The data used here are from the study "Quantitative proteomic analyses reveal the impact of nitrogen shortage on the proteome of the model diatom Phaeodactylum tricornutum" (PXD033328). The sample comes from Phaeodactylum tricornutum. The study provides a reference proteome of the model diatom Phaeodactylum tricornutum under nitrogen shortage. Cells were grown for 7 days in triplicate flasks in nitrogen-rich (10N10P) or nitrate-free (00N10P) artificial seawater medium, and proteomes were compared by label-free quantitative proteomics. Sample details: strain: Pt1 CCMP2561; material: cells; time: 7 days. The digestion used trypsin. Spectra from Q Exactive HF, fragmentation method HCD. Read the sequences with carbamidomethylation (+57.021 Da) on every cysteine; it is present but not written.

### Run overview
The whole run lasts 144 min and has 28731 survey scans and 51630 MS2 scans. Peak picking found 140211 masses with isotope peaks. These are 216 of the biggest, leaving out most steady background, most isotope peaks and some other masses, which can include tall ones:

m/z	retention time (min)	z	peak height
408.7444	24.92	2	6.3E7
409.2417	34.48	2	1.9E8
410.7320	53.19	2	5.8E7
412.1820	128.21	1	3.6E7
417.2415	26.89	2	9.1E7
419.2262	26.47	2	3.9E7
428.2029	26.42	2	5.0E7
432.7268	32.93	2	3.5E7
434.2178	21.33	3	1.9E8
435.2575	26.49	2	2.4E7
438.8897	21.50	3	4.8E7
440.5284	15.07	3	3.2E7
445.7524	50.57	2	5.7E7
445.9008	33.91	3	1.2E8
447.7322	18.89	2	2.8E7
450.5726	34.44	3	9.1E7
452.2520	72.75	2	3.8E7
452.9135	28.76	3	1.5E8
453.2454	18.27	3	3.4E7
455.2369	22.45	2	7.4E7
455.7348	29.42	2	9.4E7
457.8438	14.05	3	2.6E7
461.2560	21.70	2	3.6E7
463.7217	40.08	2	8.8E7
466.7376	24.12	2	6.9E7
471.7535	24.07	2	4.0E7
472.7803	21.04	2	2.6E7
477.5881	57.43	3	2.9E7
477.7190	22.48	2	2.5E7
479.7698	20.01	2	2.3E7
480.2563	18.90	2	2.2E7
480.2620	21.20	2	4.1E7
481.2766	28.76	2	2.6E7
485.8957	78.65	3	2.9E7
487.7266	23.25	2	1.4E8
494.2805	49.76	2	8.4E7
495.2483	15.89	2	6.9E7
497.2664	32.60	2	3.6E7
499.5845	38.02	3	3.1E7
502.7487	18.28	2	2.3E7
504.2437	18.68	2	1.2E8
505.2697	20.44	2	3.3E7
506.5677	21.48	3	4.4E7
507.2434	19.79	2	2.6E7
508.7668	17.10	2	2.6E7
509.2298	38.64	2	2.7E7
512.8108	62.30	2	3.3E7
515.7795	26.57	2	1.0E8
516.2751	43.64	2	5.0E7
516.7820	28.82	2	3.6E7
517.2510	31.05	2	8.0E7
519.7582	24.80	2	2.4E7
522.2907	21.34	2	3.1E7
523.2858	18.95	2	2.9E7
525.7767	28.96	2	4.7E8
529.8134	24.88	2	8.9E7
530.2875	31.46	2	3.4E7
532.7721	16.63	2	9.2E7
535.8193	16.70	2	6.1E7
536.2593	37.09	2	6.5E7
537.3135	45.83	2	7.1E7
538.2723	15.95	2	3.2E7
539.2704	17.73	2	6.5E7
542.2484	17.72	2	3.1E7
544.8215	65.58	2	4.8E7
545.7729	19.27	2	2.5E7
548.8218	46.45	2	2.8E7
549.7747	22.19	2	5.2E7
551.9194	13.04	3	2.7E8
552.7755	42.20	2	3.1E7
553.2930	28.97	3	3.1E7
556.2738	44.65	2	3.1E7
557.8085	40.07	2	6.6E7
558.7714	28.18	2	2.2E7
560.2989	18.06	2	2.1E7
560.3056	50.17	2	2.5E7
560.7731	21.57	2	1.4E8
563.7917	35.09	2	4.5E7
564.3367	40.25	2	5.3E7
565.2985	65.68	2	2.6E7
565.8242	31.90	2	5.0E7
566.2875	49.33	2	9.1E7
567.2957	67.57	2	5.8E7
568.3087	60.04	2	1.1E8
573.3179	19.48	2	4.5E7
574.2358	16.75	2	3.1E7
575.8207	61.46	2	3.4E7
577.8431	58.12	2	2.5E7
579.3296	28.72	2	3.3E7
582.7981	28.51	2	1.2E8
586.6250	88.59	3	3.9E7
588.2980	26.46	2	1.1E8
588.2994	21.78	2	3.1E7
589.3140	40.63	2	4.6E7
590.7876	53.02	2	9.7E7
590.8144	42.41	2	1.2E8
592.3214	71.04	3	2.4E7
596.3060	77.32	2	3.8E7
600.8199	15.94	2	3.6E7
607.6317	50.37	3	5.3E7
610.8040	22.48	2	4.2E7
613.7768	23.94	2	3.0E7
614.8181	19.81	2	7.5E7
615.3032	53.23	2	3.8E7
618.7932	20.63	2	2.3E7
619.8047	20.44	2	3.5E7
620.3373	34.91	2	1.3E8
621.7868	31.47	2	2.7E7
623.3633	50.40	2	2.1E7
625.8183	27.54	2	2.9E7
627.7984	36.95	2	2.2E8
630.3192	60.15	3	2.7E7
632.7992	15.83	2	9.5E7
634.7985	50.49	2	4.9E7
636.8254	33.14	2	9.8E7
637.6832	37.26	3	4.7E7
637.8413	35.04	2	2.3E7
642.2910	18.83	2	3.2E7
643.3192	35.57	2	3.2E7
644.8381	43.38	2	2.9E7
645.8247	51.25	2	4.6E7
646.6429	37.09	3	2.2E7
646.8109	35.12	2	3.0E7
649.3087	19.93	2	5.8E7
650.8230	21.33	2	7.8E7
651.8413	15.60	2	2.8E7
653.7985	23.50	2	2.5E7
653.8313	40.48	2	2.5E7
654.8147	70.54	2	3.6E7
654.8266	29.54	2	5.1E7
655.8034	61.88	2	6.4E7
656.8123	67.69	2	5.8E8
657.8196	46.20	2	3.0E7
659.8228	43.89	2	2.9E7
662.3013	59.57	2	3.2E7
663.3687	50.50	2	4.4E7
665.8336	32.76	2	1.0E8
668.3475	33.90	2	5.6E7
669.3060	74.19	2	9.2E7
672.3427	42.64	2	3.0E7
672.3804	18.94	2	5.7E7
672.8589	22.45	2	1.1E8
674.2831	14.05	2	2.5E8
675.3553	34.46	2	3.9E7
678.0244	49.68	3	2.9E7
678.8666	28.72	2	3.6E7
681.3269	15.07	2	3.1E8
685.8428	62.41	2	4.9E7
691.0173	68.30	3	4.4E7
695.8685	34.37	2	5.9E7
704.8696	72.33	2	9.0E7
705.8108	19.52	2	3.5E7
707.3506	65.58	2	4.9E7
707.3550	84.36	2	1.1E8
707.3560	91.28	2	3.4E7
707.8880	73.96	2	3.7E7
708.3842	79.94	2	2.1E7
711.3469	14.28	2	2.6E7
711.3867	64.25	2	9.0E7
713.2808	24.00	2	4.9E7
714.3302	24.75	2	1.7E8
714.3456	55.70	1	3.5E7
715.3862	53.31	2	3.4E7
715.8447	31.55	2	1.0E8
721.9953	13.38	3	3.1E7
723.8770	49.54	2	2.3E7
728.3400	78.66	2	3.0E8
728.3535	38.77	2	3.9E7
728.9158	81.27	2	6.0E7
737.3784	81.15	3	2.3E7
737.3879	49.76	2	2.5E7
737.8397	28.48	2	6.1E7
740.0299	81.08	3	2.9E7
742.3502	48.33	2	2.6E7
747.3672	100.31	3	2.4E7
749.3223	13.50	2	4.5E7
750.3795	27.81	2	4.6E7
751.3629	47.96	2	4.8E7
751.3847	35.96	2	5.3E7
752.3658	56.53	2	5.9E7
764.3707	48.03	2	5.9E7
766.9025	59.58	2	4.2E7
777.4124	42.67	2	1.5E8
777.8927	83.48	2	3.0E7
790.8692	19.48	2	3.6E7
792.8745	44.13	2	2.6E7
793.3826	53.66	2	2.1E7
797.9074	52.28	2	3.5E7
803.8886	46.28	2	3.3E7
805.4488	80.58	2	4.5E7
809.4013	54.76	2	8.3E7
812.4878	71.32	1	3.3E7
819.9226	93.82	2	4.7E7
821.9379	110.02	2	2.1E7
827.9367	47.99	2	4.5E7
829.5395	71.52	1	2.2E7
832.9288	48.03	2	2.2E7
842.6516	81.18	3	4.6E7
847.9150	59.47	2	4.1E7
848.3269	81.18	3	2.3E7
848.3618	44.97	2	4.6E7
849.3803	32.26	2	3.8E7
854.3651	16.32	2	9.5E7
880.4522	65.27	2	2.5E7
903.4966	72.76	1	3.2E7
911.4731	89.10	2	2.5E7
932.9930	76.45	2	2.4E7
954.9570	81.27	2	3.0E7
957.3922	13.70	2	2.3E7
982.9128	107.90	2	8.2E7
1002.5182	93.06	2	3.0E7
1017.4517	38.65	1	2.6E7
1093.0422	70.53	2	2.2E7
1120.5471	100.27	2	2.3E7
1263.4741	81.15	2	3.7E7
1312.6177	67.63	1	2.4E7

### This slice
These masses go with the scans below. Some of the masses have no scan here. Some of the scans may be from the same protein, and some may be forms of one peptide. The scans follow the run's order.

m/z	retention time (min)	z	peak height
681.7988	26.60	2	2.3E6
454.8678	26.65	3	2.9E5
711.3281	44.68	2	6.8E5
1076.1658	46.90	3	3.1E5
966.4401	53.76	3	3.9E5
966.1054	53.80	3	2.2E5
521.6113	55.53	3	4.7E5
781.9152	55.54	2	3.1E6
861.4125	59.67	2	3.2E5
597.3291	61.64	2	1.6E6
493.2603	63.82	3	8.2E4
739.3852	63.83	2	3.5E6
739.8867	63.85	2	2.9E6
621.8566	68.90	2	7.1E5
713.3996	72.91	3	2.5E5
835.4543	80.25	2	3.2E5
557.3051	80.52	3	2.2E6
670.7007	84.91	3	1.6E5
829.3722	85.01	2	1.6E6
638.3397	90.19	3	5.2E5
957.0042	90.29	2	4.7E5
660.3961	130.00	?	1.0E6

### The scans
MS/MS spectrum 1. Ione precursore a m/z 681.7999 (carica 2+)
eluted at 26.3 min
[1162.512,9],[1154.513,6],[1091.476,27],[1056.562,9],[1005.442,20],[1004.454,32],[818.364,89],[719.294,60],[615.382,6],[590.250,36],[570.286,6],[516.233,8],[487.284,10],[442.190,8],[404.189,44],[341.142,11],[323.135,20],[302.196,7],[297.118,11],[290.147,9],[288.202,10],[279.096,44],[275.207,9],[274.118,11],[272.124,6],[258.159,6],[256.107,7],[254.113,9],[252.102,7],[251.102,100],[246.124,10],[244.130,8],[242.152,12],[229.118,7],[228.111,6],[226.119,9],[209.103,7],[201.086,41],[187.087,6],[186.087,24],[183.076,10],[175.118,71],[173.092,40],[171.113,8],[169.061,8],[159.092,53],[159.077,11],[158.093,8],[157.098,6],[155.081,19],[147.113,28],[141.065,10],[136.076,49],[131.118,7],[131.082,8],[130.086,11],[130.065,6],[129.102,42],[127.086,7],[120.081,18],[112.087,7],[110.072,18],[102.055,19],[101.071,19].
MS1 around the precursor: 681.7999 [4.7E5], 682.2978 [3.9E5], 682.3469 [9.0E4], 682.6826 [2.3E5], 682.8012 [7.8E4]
Ions assigned:
a1	102.055
imm(R-NH3)	112.087
internal-AS-CO	131.082
internal-AS-H2O	141.065
y1-NH3	158.093
internal-AS	159.077
imm(W)	159.092
a2	173.092
y1	175.118
b2-H2O	183.076
b2	201.086
internal-VE	229.118
a3	244.130
internal-SW-CO	246.124
b3-H2O	254.113
internal-SW-H2O	256.107
b3	272.124
internal-SW	274.118
y2	290.147
b4-H2O	341.142
y3	404.189
y5	590.250
y6	719.294
y7	818.364
y8	1004.454
y9	1091.476
y10	1162.512
Interpretation: EAASWVEADNDR, probability 0.99
From: Semialdehyde dehydrogenase NAD-binding domain-containing protein (PHATR_36913, B5Y408)

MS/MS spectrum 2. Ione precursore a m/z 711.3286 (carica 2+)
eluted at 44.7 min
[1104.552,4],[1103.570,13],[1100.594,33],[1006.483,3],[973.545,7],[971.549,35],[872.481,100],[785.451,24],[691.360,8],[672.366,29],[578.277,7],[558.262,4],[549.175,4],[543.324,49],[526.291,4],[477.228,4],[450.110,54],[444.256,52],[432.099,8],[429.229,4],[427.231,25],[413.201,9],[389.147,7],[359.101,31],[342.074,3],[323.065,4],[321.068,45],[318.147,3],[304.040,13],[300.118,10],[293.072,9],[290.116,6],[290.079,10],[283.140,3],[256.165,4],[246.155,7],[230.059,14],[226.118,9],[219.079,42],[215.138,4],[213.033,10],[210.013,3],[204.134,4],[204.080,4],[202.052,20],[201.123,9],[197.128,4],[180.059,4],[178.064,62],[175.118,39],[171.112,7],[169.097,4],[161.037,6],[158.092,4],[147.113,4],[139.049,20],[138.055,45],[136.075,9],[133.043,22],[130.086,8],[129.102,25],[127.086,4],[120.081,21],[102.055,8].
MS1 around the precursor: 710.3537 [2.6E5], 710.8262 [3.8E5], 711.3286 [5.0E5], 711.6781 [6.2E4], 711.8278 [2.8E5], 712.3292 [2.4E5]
Ions assigned:
imm(E)	102.055
a1	133.043
y1-NH3	158.092
y1	175.118
internal-VP	197.128
internal-SL	201.123
y2	246.155
internal-CE	290.079
a2	293.072
b2	321.068
internal-CEV	389.147
y4-NH3	427.231
b3-H2O	432.099
y4	444.256
b3	450.110
y5	543.324
b4	549.175
y6	672.366
y7	785.451
y8	872.481
y9	971.549
y10	1100.594
Interpretation: CCEVSLEVPTAR picked at isotope +1, probability 0.99
From: V-type proton ATPase subunit G (PHATR_44050, B5Y573)

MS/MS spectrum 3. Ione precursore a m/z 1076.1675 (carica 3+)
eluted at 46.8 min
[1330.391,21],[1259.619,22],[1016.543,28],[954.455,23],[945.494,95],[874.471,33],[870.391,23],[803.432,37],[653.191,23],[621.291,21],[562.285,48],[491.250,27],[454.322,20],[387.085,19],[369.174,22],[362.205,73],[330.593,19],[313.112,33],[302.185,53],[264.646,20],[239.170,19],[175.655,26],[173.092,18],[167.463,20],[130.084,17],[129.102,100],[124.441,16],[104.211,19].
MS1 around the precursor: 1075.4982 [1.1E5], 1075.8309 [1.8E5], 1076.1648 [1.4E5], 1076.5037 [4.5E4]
Ions assigned:
y1-H2O	129.102
y1-NH3	130.084
a2	173.092
y3	362.205
y4	491.250
y5	562.285
y7	803.432
y8	874.471
y9	945.494
y10	1016.543
Interpretation: AEKQEEFNNM(ox)ALSQGGSEGNAAAALQAETNK picked at isotope +2, probability 0.45; AEKQEEFNNM(ox)ALSQGGSEGN(deam)AAAALQAETNK picked at isotope +1, probability 0.10
From: V-type proton ATPase subunit G (PHATR_44050, B5Y573), if the peptide is right

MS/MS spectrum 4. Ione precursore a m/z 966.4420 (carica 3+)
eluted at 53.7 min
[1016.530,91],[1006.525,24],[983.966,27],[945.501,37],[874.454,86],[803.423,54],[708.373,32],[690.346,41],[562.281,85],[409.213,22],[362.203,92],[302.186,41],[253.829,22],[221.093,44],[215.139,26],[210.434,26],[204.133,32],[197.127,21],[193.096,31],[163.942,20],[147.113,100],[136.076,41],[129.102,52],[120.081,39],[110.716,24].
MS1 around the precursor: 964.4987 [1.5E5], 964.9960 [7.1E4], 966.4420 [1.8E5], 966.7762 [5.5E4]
Ions assigned:
imm(F)	120.081
y1-H2O	129.102
y1	147.113
y3	362.203
y5	562.281
y6	690.346
y7	803.423
y8	874.454
y9	945.501
y10	1016.530
Interpretation: QEEFNNM(ox)ALSQGGSEGNAAAALQAETNK picked at isotope +1, probability 0.85
From: V-type proton ATPase subunit G (PHATR_44050, B5Y573)

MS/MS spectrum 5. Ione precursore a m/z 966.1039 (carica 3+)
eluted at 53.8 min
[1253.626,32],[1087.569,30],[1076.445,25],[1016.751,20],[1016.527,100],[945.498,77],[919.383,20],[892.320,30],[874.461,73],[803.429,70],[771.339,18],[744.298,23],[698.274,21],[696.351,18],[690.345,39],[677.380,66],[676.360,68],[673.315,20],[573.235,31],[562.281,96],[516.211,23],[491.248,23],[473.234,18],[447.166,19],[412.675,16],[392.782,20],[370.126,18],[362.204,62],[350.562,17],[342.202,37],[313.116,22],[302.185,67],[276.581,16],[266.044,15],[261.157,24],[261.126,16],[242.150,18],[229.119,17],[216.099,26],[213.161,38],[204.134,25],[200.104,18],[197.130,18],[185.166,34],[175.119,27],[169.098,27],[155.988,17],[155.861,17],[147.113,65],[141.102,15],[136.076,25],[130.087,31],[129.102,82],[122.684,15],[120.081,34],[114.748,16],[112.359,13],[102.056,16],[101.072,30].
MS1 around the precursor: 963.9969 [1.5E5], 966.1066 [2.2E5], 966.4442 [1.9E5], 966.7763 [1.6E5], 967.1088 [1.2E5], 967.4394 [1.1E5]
Ions assigned:
a1	101.072
imm(E)	102.056
imm(F)	120.081
y1-H2O	129.102
y1-NH3	130.087
y1	147.113
internal-QA	200.104
internal-SQ	216.099
internal-LQ	242.150
y2	261.157
y3	362.204
b3-NH3	370.126
internal-NNM(ox)A	447.166
y4-H2O	473.234
y4	491.248
b4-H2O	516.211
y5	562.281
y6-NH3	673.315
y6	690.345
b6-H2O	744.298
y7	803.429
y8	874.461
b7-NH3	892.320
y9	945.498
y10	1016.527
b9-NH3	1076.445
y11	1087.569
Interpretation: QEEFNNM(ox)ALSQGGSEGNAAAALQAETNK, probability 0.90
From: V-type proton ATPase subunit G (PHATR_44050, B5Y573)

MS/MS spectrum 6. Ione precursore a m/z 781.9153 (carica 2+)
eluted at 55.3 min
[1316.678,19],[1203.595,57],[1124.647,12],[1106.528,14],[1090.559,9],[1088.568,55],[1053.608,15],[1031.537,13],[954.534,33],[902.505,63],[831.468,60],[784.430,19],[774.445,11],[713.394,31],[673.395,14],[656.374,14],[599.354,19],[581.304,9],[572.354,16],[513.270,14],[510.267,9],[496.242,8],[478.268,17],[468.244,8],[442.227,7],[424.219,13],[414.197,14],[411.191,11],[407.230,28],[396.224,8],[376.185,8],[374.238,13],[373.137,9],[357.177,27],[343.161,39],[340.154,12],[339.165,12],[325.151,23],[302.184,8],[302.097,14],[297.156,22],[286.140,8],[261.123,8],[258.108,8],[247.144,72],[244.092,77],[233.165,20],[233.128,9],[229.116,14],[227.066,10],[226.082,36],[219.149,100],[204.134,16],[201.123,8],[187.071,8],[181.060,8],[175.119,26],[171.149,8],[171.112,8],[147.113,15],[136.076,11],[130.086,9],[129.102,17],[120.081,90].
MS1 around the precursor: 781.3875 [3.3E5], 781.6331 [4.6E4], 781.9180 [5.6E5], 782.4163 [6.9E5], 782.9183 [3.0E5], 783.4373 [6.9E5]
Ions assigned:
imm(F)	120.081
internal-GL	171.112
y1	175.119
internal-GE	187.071
internal-ID-CO	201.123
a2	219.149
internal-ID	229.116
b2	247.144
internal-GEA	258.108
internal-IDG	286.140
internal-DGE	302.097
internal-DGEA	373.137
internal-FID	376.185
y8-H2O^2+	407.230
y5	572.354
y6-NH3	656.374
y6	673.395
y7	774.445
y8	831.468
y9	902.505
y11	1088.568
y12	1203.595
y13	1316.678
Interpretation: VFIDGEAGTTGLQVR, probability 0.99
From: Semialdehyde dehydrogenase NAD-binding domain-containing protein (PHATR_36913, B5Y408)

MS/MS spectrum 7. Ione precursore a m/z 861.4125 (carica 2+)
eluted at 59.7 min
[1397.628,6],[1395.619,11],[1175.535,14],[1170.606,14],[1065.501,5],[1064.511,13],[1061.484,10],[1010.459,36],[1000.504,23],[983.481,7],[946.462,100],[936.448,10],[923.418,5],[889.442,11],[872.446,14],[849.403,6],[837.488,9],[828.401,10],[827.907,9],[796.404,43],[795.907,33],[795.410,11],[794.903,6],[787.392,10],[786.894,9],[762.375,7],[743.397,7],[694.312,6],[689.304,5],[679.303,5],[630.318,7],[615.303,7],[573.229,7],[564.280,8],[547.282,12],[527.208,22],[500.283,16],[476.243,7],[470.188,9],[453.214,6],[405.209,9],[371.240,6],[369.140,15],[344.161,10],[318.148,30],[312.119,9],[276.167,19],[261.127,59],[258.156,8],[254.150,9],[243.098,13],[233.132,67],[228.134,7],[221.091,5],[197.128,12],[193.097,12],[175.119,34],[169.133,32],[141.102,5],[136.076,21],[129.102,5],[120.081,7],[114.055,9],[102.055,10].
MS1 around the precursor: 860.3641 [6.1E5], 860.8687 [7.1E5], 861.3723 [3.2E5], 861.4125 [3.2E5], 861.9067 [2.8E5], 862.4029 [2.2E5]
Ions assigned:
imm(E)	102.055
b1	114.055
y1	175.119
b2	243.098
y2-H2O	258.156
y2	276.167
b3-H2O	312.119
b4-H2O	369.140
y3	405.209
b5-H2O	470.188
y4	476.243
b6-H2O	527.208
y5	547.282
y6-CH4SO	630.318
y6	694.312
y8-CH4SO	872.446
y8	936.448
y9-CH4SO	1000.504
y9	1064.511
y11-CH4SO	1170.606
b11	1175.535
Interpretation: (ac)-AESGTGIQELM(ox)AAETR, probability 0.90
From: V-type proton ATPase subunit G (PHATR_44050, B5Y573)

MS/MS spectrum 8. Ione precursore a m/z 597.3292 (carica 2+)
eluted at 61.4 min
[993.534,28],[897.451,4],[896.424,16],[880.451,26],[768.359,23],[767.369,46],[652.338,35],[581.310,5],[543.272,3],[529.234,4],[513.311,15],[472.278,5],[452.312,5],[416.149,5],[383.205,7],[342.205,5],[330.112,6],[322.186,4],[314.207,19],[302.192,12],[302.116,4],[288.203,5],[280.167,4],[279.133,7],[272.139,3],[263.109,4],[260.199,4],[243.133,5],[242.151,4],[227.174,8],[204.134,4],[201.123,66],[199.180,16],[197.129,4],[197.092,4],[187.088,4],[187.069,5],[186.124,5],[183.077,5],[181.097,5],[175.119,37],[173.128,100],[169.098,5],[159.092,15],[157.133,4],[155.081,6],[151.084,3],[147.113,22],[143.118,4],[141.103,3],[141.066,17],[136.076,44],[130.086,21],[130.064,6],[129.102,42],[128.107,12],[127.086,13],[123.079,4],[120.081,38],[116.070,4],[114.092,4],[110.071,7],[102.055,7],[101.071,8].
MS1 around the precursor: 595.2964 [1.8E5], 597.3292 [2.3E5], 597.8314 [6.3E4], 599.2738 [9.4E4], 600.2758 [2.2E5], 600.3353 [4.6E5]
Ions assigned:
imm(F)	120.081
a2	173.128
y1	175.119
internal-DA	187.069
internal-LI-CO	199.180
b2	201.123
internal-LI	227.174
b3	314.207
y2	322.186
y5	581.310
y6	652.338
y7	767.369
y8	880.451
y9	993.534
Interpretation: TVLIDASTAFR, probability 0.99
From: Semialdehyde dehydrogenase NAD-binding domain-containing protein (PHATR_36913, B5Y408)

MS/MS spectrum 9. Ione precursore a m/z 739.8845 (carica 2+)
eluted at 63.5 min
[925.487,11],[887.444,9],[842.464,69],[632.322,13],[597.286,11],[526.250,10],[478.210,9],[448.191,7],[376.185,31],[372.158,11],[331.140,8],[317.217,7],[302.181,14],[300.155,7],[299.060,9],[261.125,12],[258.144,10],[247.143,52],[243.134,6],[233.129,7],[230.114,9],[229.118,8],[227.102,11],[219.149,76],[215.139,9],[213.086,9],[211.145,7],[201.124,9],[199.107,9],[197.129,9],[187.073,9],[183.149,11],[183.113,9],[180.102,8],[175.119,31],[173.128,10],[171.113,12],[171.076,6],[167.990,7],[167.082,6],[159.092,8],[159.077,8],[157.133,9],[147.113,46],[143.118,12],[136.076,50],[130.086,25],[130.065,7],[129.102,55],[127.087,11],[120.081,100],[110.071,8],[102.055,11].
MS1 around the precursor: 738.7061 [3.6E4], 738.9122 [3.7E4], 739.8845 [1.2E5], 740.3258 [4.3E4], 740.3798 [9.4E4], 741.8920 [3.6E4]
Ions assigned:
imm(E)	102.055
imm(F)	120.081
y1-H2O	129.102
y1-NH3	130.086
internal-LG-CO	143.118
y1	147.113
internal-GE-CO	159.077
internal-LG	171.113
internal-PL-CO	183.149
internal-GE	187.073
internal-VE-CO	201.124
internal-PL	211.145
internal-EI-CO	215.139
a2	219.149
internal-VE	229.118
internal-IM(ox)-CO	233.129
internal-EI	243.134
b2	247.143
internal-IM(ox)	261.125
internal-LGE	300.155
y3	317.217
b3	376.185
internal-PLGEE	526.250
internal-PLGEEA	597.286
y6	632.322
y8	842.464
Interpretation: FVEIM(ox)PLGEEAVK picked at isotope +1, probability 0.99
From: Semialdehyde dehydrogenase NAD-binding domain-containing protein (PHATR_36913, B5Y408)

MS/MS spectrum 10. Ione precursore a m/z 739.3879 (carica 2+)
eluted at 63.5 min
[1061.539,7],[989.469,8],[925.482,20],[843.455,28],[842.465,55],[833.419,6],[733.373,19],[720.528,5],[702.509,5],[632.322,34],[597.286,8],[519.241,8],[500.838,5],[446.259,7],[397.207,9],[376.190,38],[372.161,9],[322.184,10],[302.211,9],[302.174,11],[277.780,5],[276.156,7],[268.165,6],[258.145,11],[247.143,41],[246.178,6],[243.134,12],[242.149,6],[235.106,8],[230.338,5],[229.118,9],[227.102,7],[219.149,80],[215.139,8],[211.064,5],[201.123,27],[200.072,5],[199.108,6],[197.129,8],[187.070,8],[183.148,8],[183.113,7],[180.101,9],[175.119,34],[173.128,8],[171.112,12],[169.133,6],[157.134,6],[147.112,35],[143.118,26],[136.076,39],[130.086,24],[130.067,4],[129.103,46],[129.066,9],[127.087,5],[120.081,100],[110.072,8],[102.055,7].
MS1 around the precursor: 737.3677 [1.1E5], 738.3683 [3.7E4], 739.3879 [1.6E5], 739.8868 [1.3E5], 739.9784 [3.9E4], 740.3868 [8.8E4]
Ions assigned:
imm(E)	102.055
imm(F)	120.081
y1-H2O	129.103
y1-NH3	130.086
internal-LG-CO	143.118
y1	147.112
internal-LG	171.112
internal-GE	187.070
internal-VE-CO	201.123
internal-EI-CO	215.139
a2	219.149
internal-VE	229.118
internal-EI	243.134
y2	246.178
b2	247.143
internal-PLG	268.165
b3	376.190
internal-PLGE	397.207
y4	446.259
internal-PLGEEA	597.286
y6	632.322
b6	733.373
y8	842.465
Interpretation: FVEIM(ox)PLGEEAVK, probability 0.90
From: Semialdehyde dehydrogenase NAD-binding domain-containing protein (PHATR_36913, B5Y408)

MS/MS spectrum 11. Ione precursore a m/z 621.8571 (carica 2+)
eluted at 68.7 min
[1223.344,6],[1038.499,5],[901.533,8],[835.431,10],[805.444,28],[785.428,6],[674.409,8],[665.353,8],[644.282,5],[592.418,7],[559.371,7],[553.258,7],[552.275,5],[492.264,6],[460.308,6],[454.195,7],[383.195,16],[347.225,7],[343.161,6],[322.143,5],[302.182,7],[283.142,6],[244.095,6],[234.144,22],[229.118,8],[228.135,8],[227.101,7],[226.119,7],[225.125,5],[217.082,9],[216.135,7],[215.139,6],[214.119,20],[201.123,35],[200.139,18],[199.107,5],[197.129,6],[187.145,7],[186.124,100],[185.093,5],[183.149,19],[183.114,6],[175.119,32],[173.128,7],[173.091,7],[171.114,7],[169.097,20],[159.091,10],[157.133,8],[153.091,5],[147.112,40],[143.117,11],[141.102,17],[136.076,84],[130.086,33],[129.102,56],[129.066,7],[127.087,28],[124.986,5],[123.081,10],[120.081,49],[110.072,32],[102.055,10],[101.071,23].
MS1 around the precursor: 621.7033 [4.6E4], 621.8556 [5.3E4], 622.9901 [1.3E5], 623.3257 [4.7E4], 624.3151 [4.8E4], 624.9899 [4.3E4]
Ions assigned:
imm(Q)	101.071
y1-H2O	129.102
y1-NH3	130.086
y1	147.112
a2	186.124
b2	214.119
y2-H2O	216.135
internal-GAV	228.135
y2	234.144
internal-GAVD	343.161
y3	347.225
y4	460.308
b6-NH3	552.275
y5	559.371
y6	674.409
y9	901.533
Interpretation: NVQGAVDVLLSK, probability 0.99
From: V-type proton ATPase subunit G (PHATR_44050, B5Y573)

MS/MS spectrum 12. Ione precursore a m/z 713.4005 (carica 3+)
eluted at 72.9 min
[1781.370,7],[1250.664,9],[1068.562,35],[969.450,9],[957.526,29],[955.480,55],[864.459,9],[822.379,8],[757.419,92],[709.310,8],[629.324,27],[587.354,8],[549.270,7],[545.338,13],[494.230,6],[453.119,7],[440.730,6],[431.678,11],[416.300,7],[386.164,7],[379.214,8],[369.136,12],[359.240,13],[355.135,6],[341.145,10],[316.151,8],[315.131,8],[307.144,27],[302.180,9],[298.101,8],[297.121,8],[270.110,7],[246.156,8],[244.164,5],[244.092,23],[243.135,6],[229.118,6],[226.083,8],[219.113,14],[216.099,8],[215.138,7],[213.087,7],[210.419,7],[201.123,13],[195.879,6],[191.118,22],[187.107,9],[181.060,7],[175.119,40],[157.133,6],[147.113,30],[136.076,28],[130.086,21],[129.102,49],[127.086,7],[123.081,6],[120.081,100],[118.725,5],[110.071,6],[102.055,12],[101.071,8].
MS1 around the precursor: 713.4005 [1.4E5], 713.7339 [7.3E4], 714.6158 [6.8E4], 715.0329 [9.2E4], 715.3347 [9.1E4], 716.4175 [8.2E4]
Ions assigned:
imm(Q)	101.071
imm(E)	102.055
y1-H2O	129.102
y1-NH3	130.086
y1	147.113
a2	157.133
y6^2+	379.214
y3	416.300
y4	545.338
y6	757.419
b8	955.480
y8	957.526
b9	1068.562
b11-H2O	1250.664
Interpretation: LAQREDLEIISIPDELRK, probability 0.90
From: Semialdehyde dehydrogenase NAD-binding domain-containing protein (PHATR_36913, B5Y408)
Looks chimeric with: QDAAAFICELCK (2+, m/z 713.33): b2 244.092, y2 307.144, b3 315.131, b4 386.164, y4 549.270, y6 822.379, y7 969.450

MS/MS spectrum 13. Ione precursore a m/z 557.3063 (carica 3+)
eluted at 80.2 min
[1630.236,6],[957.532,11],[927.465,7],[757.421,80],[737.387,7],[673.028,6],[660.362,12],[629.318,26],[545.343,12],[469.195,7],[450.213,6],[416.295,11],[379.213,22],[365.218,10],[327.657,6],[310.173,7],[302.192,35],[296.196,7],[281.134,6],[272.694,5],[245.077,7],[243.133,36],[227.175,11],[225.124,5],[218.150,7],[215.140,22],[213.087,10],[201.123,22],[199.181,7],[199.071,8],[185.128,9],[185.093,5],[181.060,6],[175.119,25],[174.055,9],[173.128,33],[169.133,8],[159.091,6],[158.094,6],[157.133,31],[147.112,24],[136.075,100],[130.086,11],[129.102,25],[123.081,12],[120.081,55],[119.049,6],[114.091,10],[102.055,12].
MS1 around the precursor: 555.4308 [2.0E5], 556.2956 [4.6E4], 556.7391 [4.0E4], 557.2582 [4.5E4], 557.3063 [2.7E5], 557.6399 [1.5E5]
Compared with scan 12, the neutral mass is about 468.28 Da lighter. Shared peaks include that scan's y1, y3, y4, y6, y6^2+ and y8.
Ions assigned:
a1	102.055
y1-H2O	129.102
y1-NH3	130.086
y1	147.112
b2	245.077
y6^2+	379.213
y3	416.295
b4-H2O	469.195
y4	545.343
y5	660.362
y6	757.421
y8	957.532
Interpretation: EDLEIISIPDELRK, probability 0.99
From: Semialdehyde dehydrogenase NAD-binding domain-containing protein (PHATR_36913, B5Y408)

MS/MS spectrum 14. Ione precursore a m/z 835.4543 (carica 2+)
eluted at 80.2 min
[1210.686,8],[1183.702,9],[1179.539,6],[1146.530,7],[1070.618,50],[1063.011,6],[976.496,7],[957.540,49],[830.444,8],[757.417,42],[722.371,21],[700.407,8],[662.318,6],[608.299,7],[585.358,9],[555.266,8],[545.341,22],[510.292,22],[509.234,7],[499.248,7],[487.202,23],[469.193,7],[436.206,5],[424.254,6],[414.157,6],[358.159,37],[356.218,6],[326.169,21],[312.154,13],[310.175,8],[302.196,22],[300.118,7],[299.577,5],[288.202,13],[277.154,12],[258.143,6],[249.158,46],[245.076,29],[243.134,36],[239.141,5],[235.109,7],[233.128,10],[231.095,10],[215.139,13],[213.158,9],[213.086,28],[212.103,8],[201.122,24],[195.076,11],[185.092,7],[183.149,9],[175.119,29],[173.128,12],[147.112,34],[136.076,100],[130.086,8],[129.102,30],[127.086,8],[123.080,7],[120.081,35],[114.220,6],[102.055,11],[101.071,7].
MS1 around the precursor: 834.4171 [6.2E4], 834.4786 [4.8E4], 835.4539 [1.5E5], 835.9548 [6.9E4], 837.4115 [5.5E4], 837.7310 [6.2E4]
Same neutral mass as scan 13, at another charge and at about the same time. The peaks in common include that scan's b2, y1, y4, y6 and y8.
Ions assigned:
a1	102.055
y1-H2O	129.102
y1-NH3	130.086
y1	147.112
b2	245.076
internal-IPD	326.169
internal-LEI	356.218
b3	358.159
b4-H2O	469.193
b4	487.202
y4	545.341
y6	757.417
y8	957.540
y9	1070.618
y10	1183.702
Interpretation: EDLEIISIPDELRK, probability 0.99
From: Semialdehyde dehydrogenase NAD-binding domain-containing protein (PHATR_36913, B5Y408)

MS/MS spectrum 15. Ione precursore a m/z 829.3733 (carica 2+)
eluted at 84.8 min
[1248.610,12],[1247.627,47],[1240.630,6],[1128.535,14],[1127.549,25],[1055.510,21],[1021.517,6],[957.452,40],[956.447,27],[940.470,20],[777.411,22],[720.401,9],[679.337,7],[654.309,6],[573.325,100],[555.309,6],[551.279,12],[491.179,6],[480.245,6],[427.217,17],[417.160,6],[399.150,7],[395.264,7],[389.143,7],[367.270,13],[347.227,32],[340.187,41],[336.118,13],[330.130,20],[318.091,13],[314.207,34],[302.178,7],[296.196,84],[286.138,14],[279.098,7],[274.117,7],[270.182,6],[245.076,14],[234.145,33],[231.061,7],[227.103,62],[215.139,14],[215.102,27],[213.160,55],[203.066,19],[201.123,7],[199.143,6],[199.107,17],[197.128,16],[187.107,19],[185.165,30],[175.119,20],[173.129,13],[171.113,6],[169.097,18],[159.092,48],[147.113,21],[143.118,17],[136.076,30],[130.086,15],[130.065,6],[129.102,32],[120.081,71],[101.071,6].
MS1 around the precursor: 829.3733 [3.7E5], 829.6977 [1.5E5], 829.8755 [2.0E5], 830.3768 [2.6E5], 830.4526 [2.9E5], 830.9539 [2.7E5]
Ions assigned:
imm(F)	120.081
y1-H2O	129.102
y1-NH3	130.086
imm(Y)	136.076
y1	147.113
imm(W)	159.092
a2	187.107
b2	215.102
y2	234.145
internal-DDS	318.091
b3	330.130
internal-DYG	336.118
internal-PEL	340.187
y3	347.227
internal-DSW	389.143
b4-H2O	399.150
b4	417.160
internal-PELS	427.217
y5-H2O	555.309
y5	573.325
y6	720.401
y7	777.411
y8	940.470
y9	1055.510
Interpretation: VDDSWDYGFPELSK, probability 0.99
From: Semialdehyde dehydrogenase NAD-binding domain-containing protein (PHATR_36913, B5Y408)

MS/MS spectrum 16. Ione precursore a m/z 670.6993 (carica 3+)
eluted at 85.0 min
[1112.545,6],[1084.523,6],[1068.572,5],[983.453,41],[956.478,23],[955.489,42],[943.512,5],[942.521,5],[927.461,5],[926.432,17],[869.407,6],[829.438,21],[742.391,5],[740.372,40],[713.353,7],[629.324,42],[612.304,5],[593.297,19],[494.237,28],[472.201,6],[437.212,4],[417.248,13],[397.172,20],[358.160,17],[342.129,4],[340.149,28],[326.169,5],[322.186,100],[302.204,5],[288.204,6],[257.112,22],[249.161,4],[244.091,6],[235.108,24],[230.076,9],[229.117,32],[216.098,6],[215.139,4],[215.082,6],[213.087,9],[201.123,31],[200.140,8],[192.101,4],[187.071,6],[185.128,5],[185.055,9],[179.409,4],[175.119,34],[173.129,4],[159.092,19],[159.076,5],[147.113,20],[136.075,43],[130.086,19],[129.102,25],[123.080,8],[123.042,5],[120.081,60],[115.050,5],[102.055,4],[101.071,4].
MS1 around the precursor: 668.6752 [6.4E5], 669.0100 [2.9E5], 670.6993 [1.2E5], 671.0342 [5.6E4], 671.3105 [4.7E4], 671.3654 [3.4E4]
Relative to scan 12, this peptide measures about 128.10 Da lighter. Recurring here: that scan's b8 and b9. Moved by the same mass: that scan's y3 to 288.204 (y2 here), y6 to 629.324 (y5 here), y8 to 829.438 (y7 here).
Ions assigned:
imm(Q)	101.071
imm(E)	102.055
y1	175.119
b2	185.128
y2	288.204
y3	417.248
y5-NH3	612.304
y5	629.324
b6	713.353
y7	829.438
y8	942.521
b8	955.489
b9	1068.572
Interpretation: LAQREDLEIISIPDELR, probability 0.99
From: Semialdehyde dehydrogenase NAD-binding domain-containing protein (PHATR_36913, B5Y408)

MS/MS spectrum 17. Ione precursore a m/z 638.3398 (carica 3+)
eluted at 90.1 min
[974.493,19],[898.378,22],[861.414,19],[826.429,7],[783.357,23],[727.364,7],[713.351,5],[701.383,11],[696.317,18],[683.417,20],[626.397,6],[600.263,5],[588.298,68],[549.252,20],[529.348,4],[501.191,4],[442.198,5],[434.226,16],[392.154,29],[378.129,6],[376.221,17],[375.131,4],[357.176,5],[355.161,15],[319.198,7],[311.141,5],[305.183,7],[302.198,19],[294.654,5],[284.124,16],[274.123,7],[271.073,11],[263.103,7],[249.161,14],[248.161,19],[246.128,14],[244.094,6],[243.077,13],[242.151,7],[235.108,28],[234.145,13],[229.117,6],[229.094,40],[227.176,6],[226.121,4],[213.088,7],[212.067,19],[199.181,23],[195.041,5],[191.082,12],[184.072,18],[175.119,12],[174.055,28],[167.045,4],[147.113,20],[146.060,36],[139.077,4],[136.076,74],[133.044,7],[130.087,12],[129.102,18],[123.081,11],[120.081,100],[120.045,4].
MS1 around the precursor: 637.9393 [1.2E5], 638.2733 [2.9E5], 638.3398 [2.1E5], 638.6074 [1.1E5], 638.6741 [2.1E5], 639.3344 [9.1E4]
Ions assigned:
y1-H2O	129.102
y1-NH3	130.087
imm(C(cam))	133.044
y1	147.113
a2	199.181
b2	227.176
y2	234.145
y5^2+	246.128
internal-PDA	284.124
y6^2+	294.654
y3	305.183
internal-PDAA	355.161
internal-INE	357.176
y4	376.221
y6	588.298
y7	701.383
b7	727.364
b8	826.429
y8	861.414
y9	974.493
Interpretation: LINEADAVILCLPDAASK, probability 0.99
From: Semialdehyde dehydrogenase NAD-binding domain-containing protein (PHATR_36913, B5Y408)

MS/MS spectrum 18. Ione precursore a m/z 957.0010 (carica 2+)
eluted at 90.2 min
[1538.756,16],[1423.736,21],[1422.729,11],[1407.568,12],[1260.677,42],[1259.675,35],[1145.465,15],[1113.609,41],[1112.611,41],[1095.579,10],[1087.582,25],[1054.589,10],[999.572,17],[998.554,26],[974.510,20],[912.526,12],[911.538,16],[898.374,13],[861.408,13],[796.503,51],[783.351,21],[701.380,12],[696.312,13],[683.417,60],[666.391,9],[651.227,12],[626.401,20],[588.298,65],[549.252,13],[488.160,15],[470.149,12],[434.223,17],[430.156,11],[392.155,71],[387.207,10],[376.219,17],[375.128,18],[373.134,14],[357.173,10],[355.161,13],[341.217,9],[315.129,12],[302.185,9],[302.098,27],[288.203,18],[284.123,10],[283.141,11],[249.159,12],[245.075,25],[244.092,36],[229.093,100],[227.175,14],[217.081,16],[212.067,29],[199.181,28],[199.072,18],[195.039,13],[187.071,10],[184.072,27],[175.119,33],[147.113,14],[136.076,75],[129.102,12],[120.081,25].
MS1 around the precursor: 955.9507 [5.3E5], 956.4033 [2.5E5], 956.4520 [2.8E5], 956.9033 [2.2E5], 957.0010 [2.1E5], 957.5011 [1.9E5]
The same neutral mass as scan 17, at another charge and at about the same time. Shared peaks include that scan's b2, y1, y4, y6, y7 and y8.
Ions assigned:
y1-H2O	129.102
y1	147.113
a2	199.181
b2	227.175
b3	341.217
y4	376.219
y6	588.298
y7	701.380
y8	861.408
y10	1087.582
Interpretation: LINEADAVILCLPDAASK, probability 0.90
From: Semialdehyde dehydrogenase NAD-binding domain-containing protein (PHATR_36913, B5Y408)

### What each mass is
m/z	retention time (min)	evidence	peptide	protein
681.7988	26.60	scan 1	EAASWVEADNDR	Semialdehyde dehydrogenase NAD-binding domain-containing protein (B5Y408)
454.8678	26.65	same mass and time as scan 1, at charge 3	EAASWVEADNDR	Semialdehyde dehydrogenase NAD-binding domain-containing protein (B5Y408)
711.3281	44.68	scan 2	CCEVSLEVPTAR picked at isotope +1	V-type proton ATPase subunit G (B5Y573)
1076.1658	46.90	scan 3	AEKQEEFNNM(ox)ALSQGGSEGNAAAALQAETNK picked at isotope +2 (only a guess)	V-type proton ATPase subunit G (B5Y573), if the peptide is right
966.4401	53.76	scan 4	QEEFNNM(ox)ALSQGGSEGNAAAALQAETNK picked at isotope +1	V-type proton ATPase subunit G (B5Y573)
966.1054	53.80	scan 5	QEEFNNM(ox)ALSQGGSEGNAAAALQAETNK	V-type proton ATPase subunit G (B5Y573)
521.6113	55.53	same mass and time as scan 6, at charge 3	VFIDGEAGTTGLQVR	Semialdehyde dehydrogenase NAD-binding domain-containing protein (B5Y408)
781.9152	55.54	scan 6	VFIDGEAGTTGLQVR	Semialdehyde dehydrogenase NAD-binding domain-containing protein (B5Y408)
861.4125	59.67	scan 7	(ac)-AESGTGIQELM(ox)AAETR	V-type proton ATPase subunit G (B5Y573)
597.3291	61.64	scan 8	TVLIDASTAFR	Semialdehyde dehydrogenase NAD-binding domain-containing protein (B5Y408)
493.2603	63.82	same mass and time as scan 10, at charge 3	FVEIM(ox)PLGEEAVK	Semialdehyde dehydrogenase NAD-binding domain-containing protein (B5Y408)
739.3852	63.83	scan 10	FVEIM(ox)PLGEEAVK	Semialdehyde dehydrogenase NAD-binding domain-containing protein (B5Y408)
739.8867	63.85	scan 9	FVEIM(ox)PLGEEAVK picked at isotope +1	Semialdehyde dehydrogenase NAD-binding domain-containing protein (B5Y408)
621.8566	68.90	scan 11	NVQGAVDVLLSK	V-type proton ATPase subunit G (B5Y573)
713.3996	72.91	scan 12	LAQREDLEIISIPDELRK	Semialdehyde dehydrogenase NAD-binding domain-containing protein (B5Y408)
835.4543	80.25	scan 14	EDLEIISIPDELRK	Semialdehyde dehydrogenase NAD-binding domain-containing protein (B5Y408)
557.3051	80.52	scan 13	EDLEIISIPDELRK	Semialdehyde dehydrogenase NAD-binding domain-containing protein (B5Y408)
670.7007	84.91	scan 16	LAQREDLEIISIPDELR	Semialdehyde dehydrogenase NAD-binding domain-containing protein (B5Y408)
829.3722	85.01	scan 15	VDDSWDYGFPELSK	Semialdehyde dehydrogenase NAD-binding domain-containing protein (B5Y408)
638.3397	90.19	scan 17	LINEADAVILCLPDAASK	Semialdehyde dehydrogenase NAD-binding domain-containing protein (B5Y408)
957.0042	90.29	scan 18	LINEADAVILCLPDAASK	Semialdehyde dehydrogenase NAD-binding domain-containing protein (B5Y408)
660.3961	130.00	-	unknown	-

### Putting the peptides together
- Scans 1, 6, 8, 9, 10, 12, 13, 14, 15, 16, 17 and 18: 9 peptides of Semialdehyde dehydrogenase NAD-binding domain-containing protein (PHATR_36913, B5Y408). These scans cover residues 41-55, 58-75, 83-137 and 276-288 of its 357 residues.
- Scans 2, 4, 5, 7 and 11: 4 peptides of V-type proton ATPase subunit G (PHATR_44050, B5Y573). These scans cover residues 2-17, 52-79 and 91-114 of its 125 residues. Scan 3 may belong here too.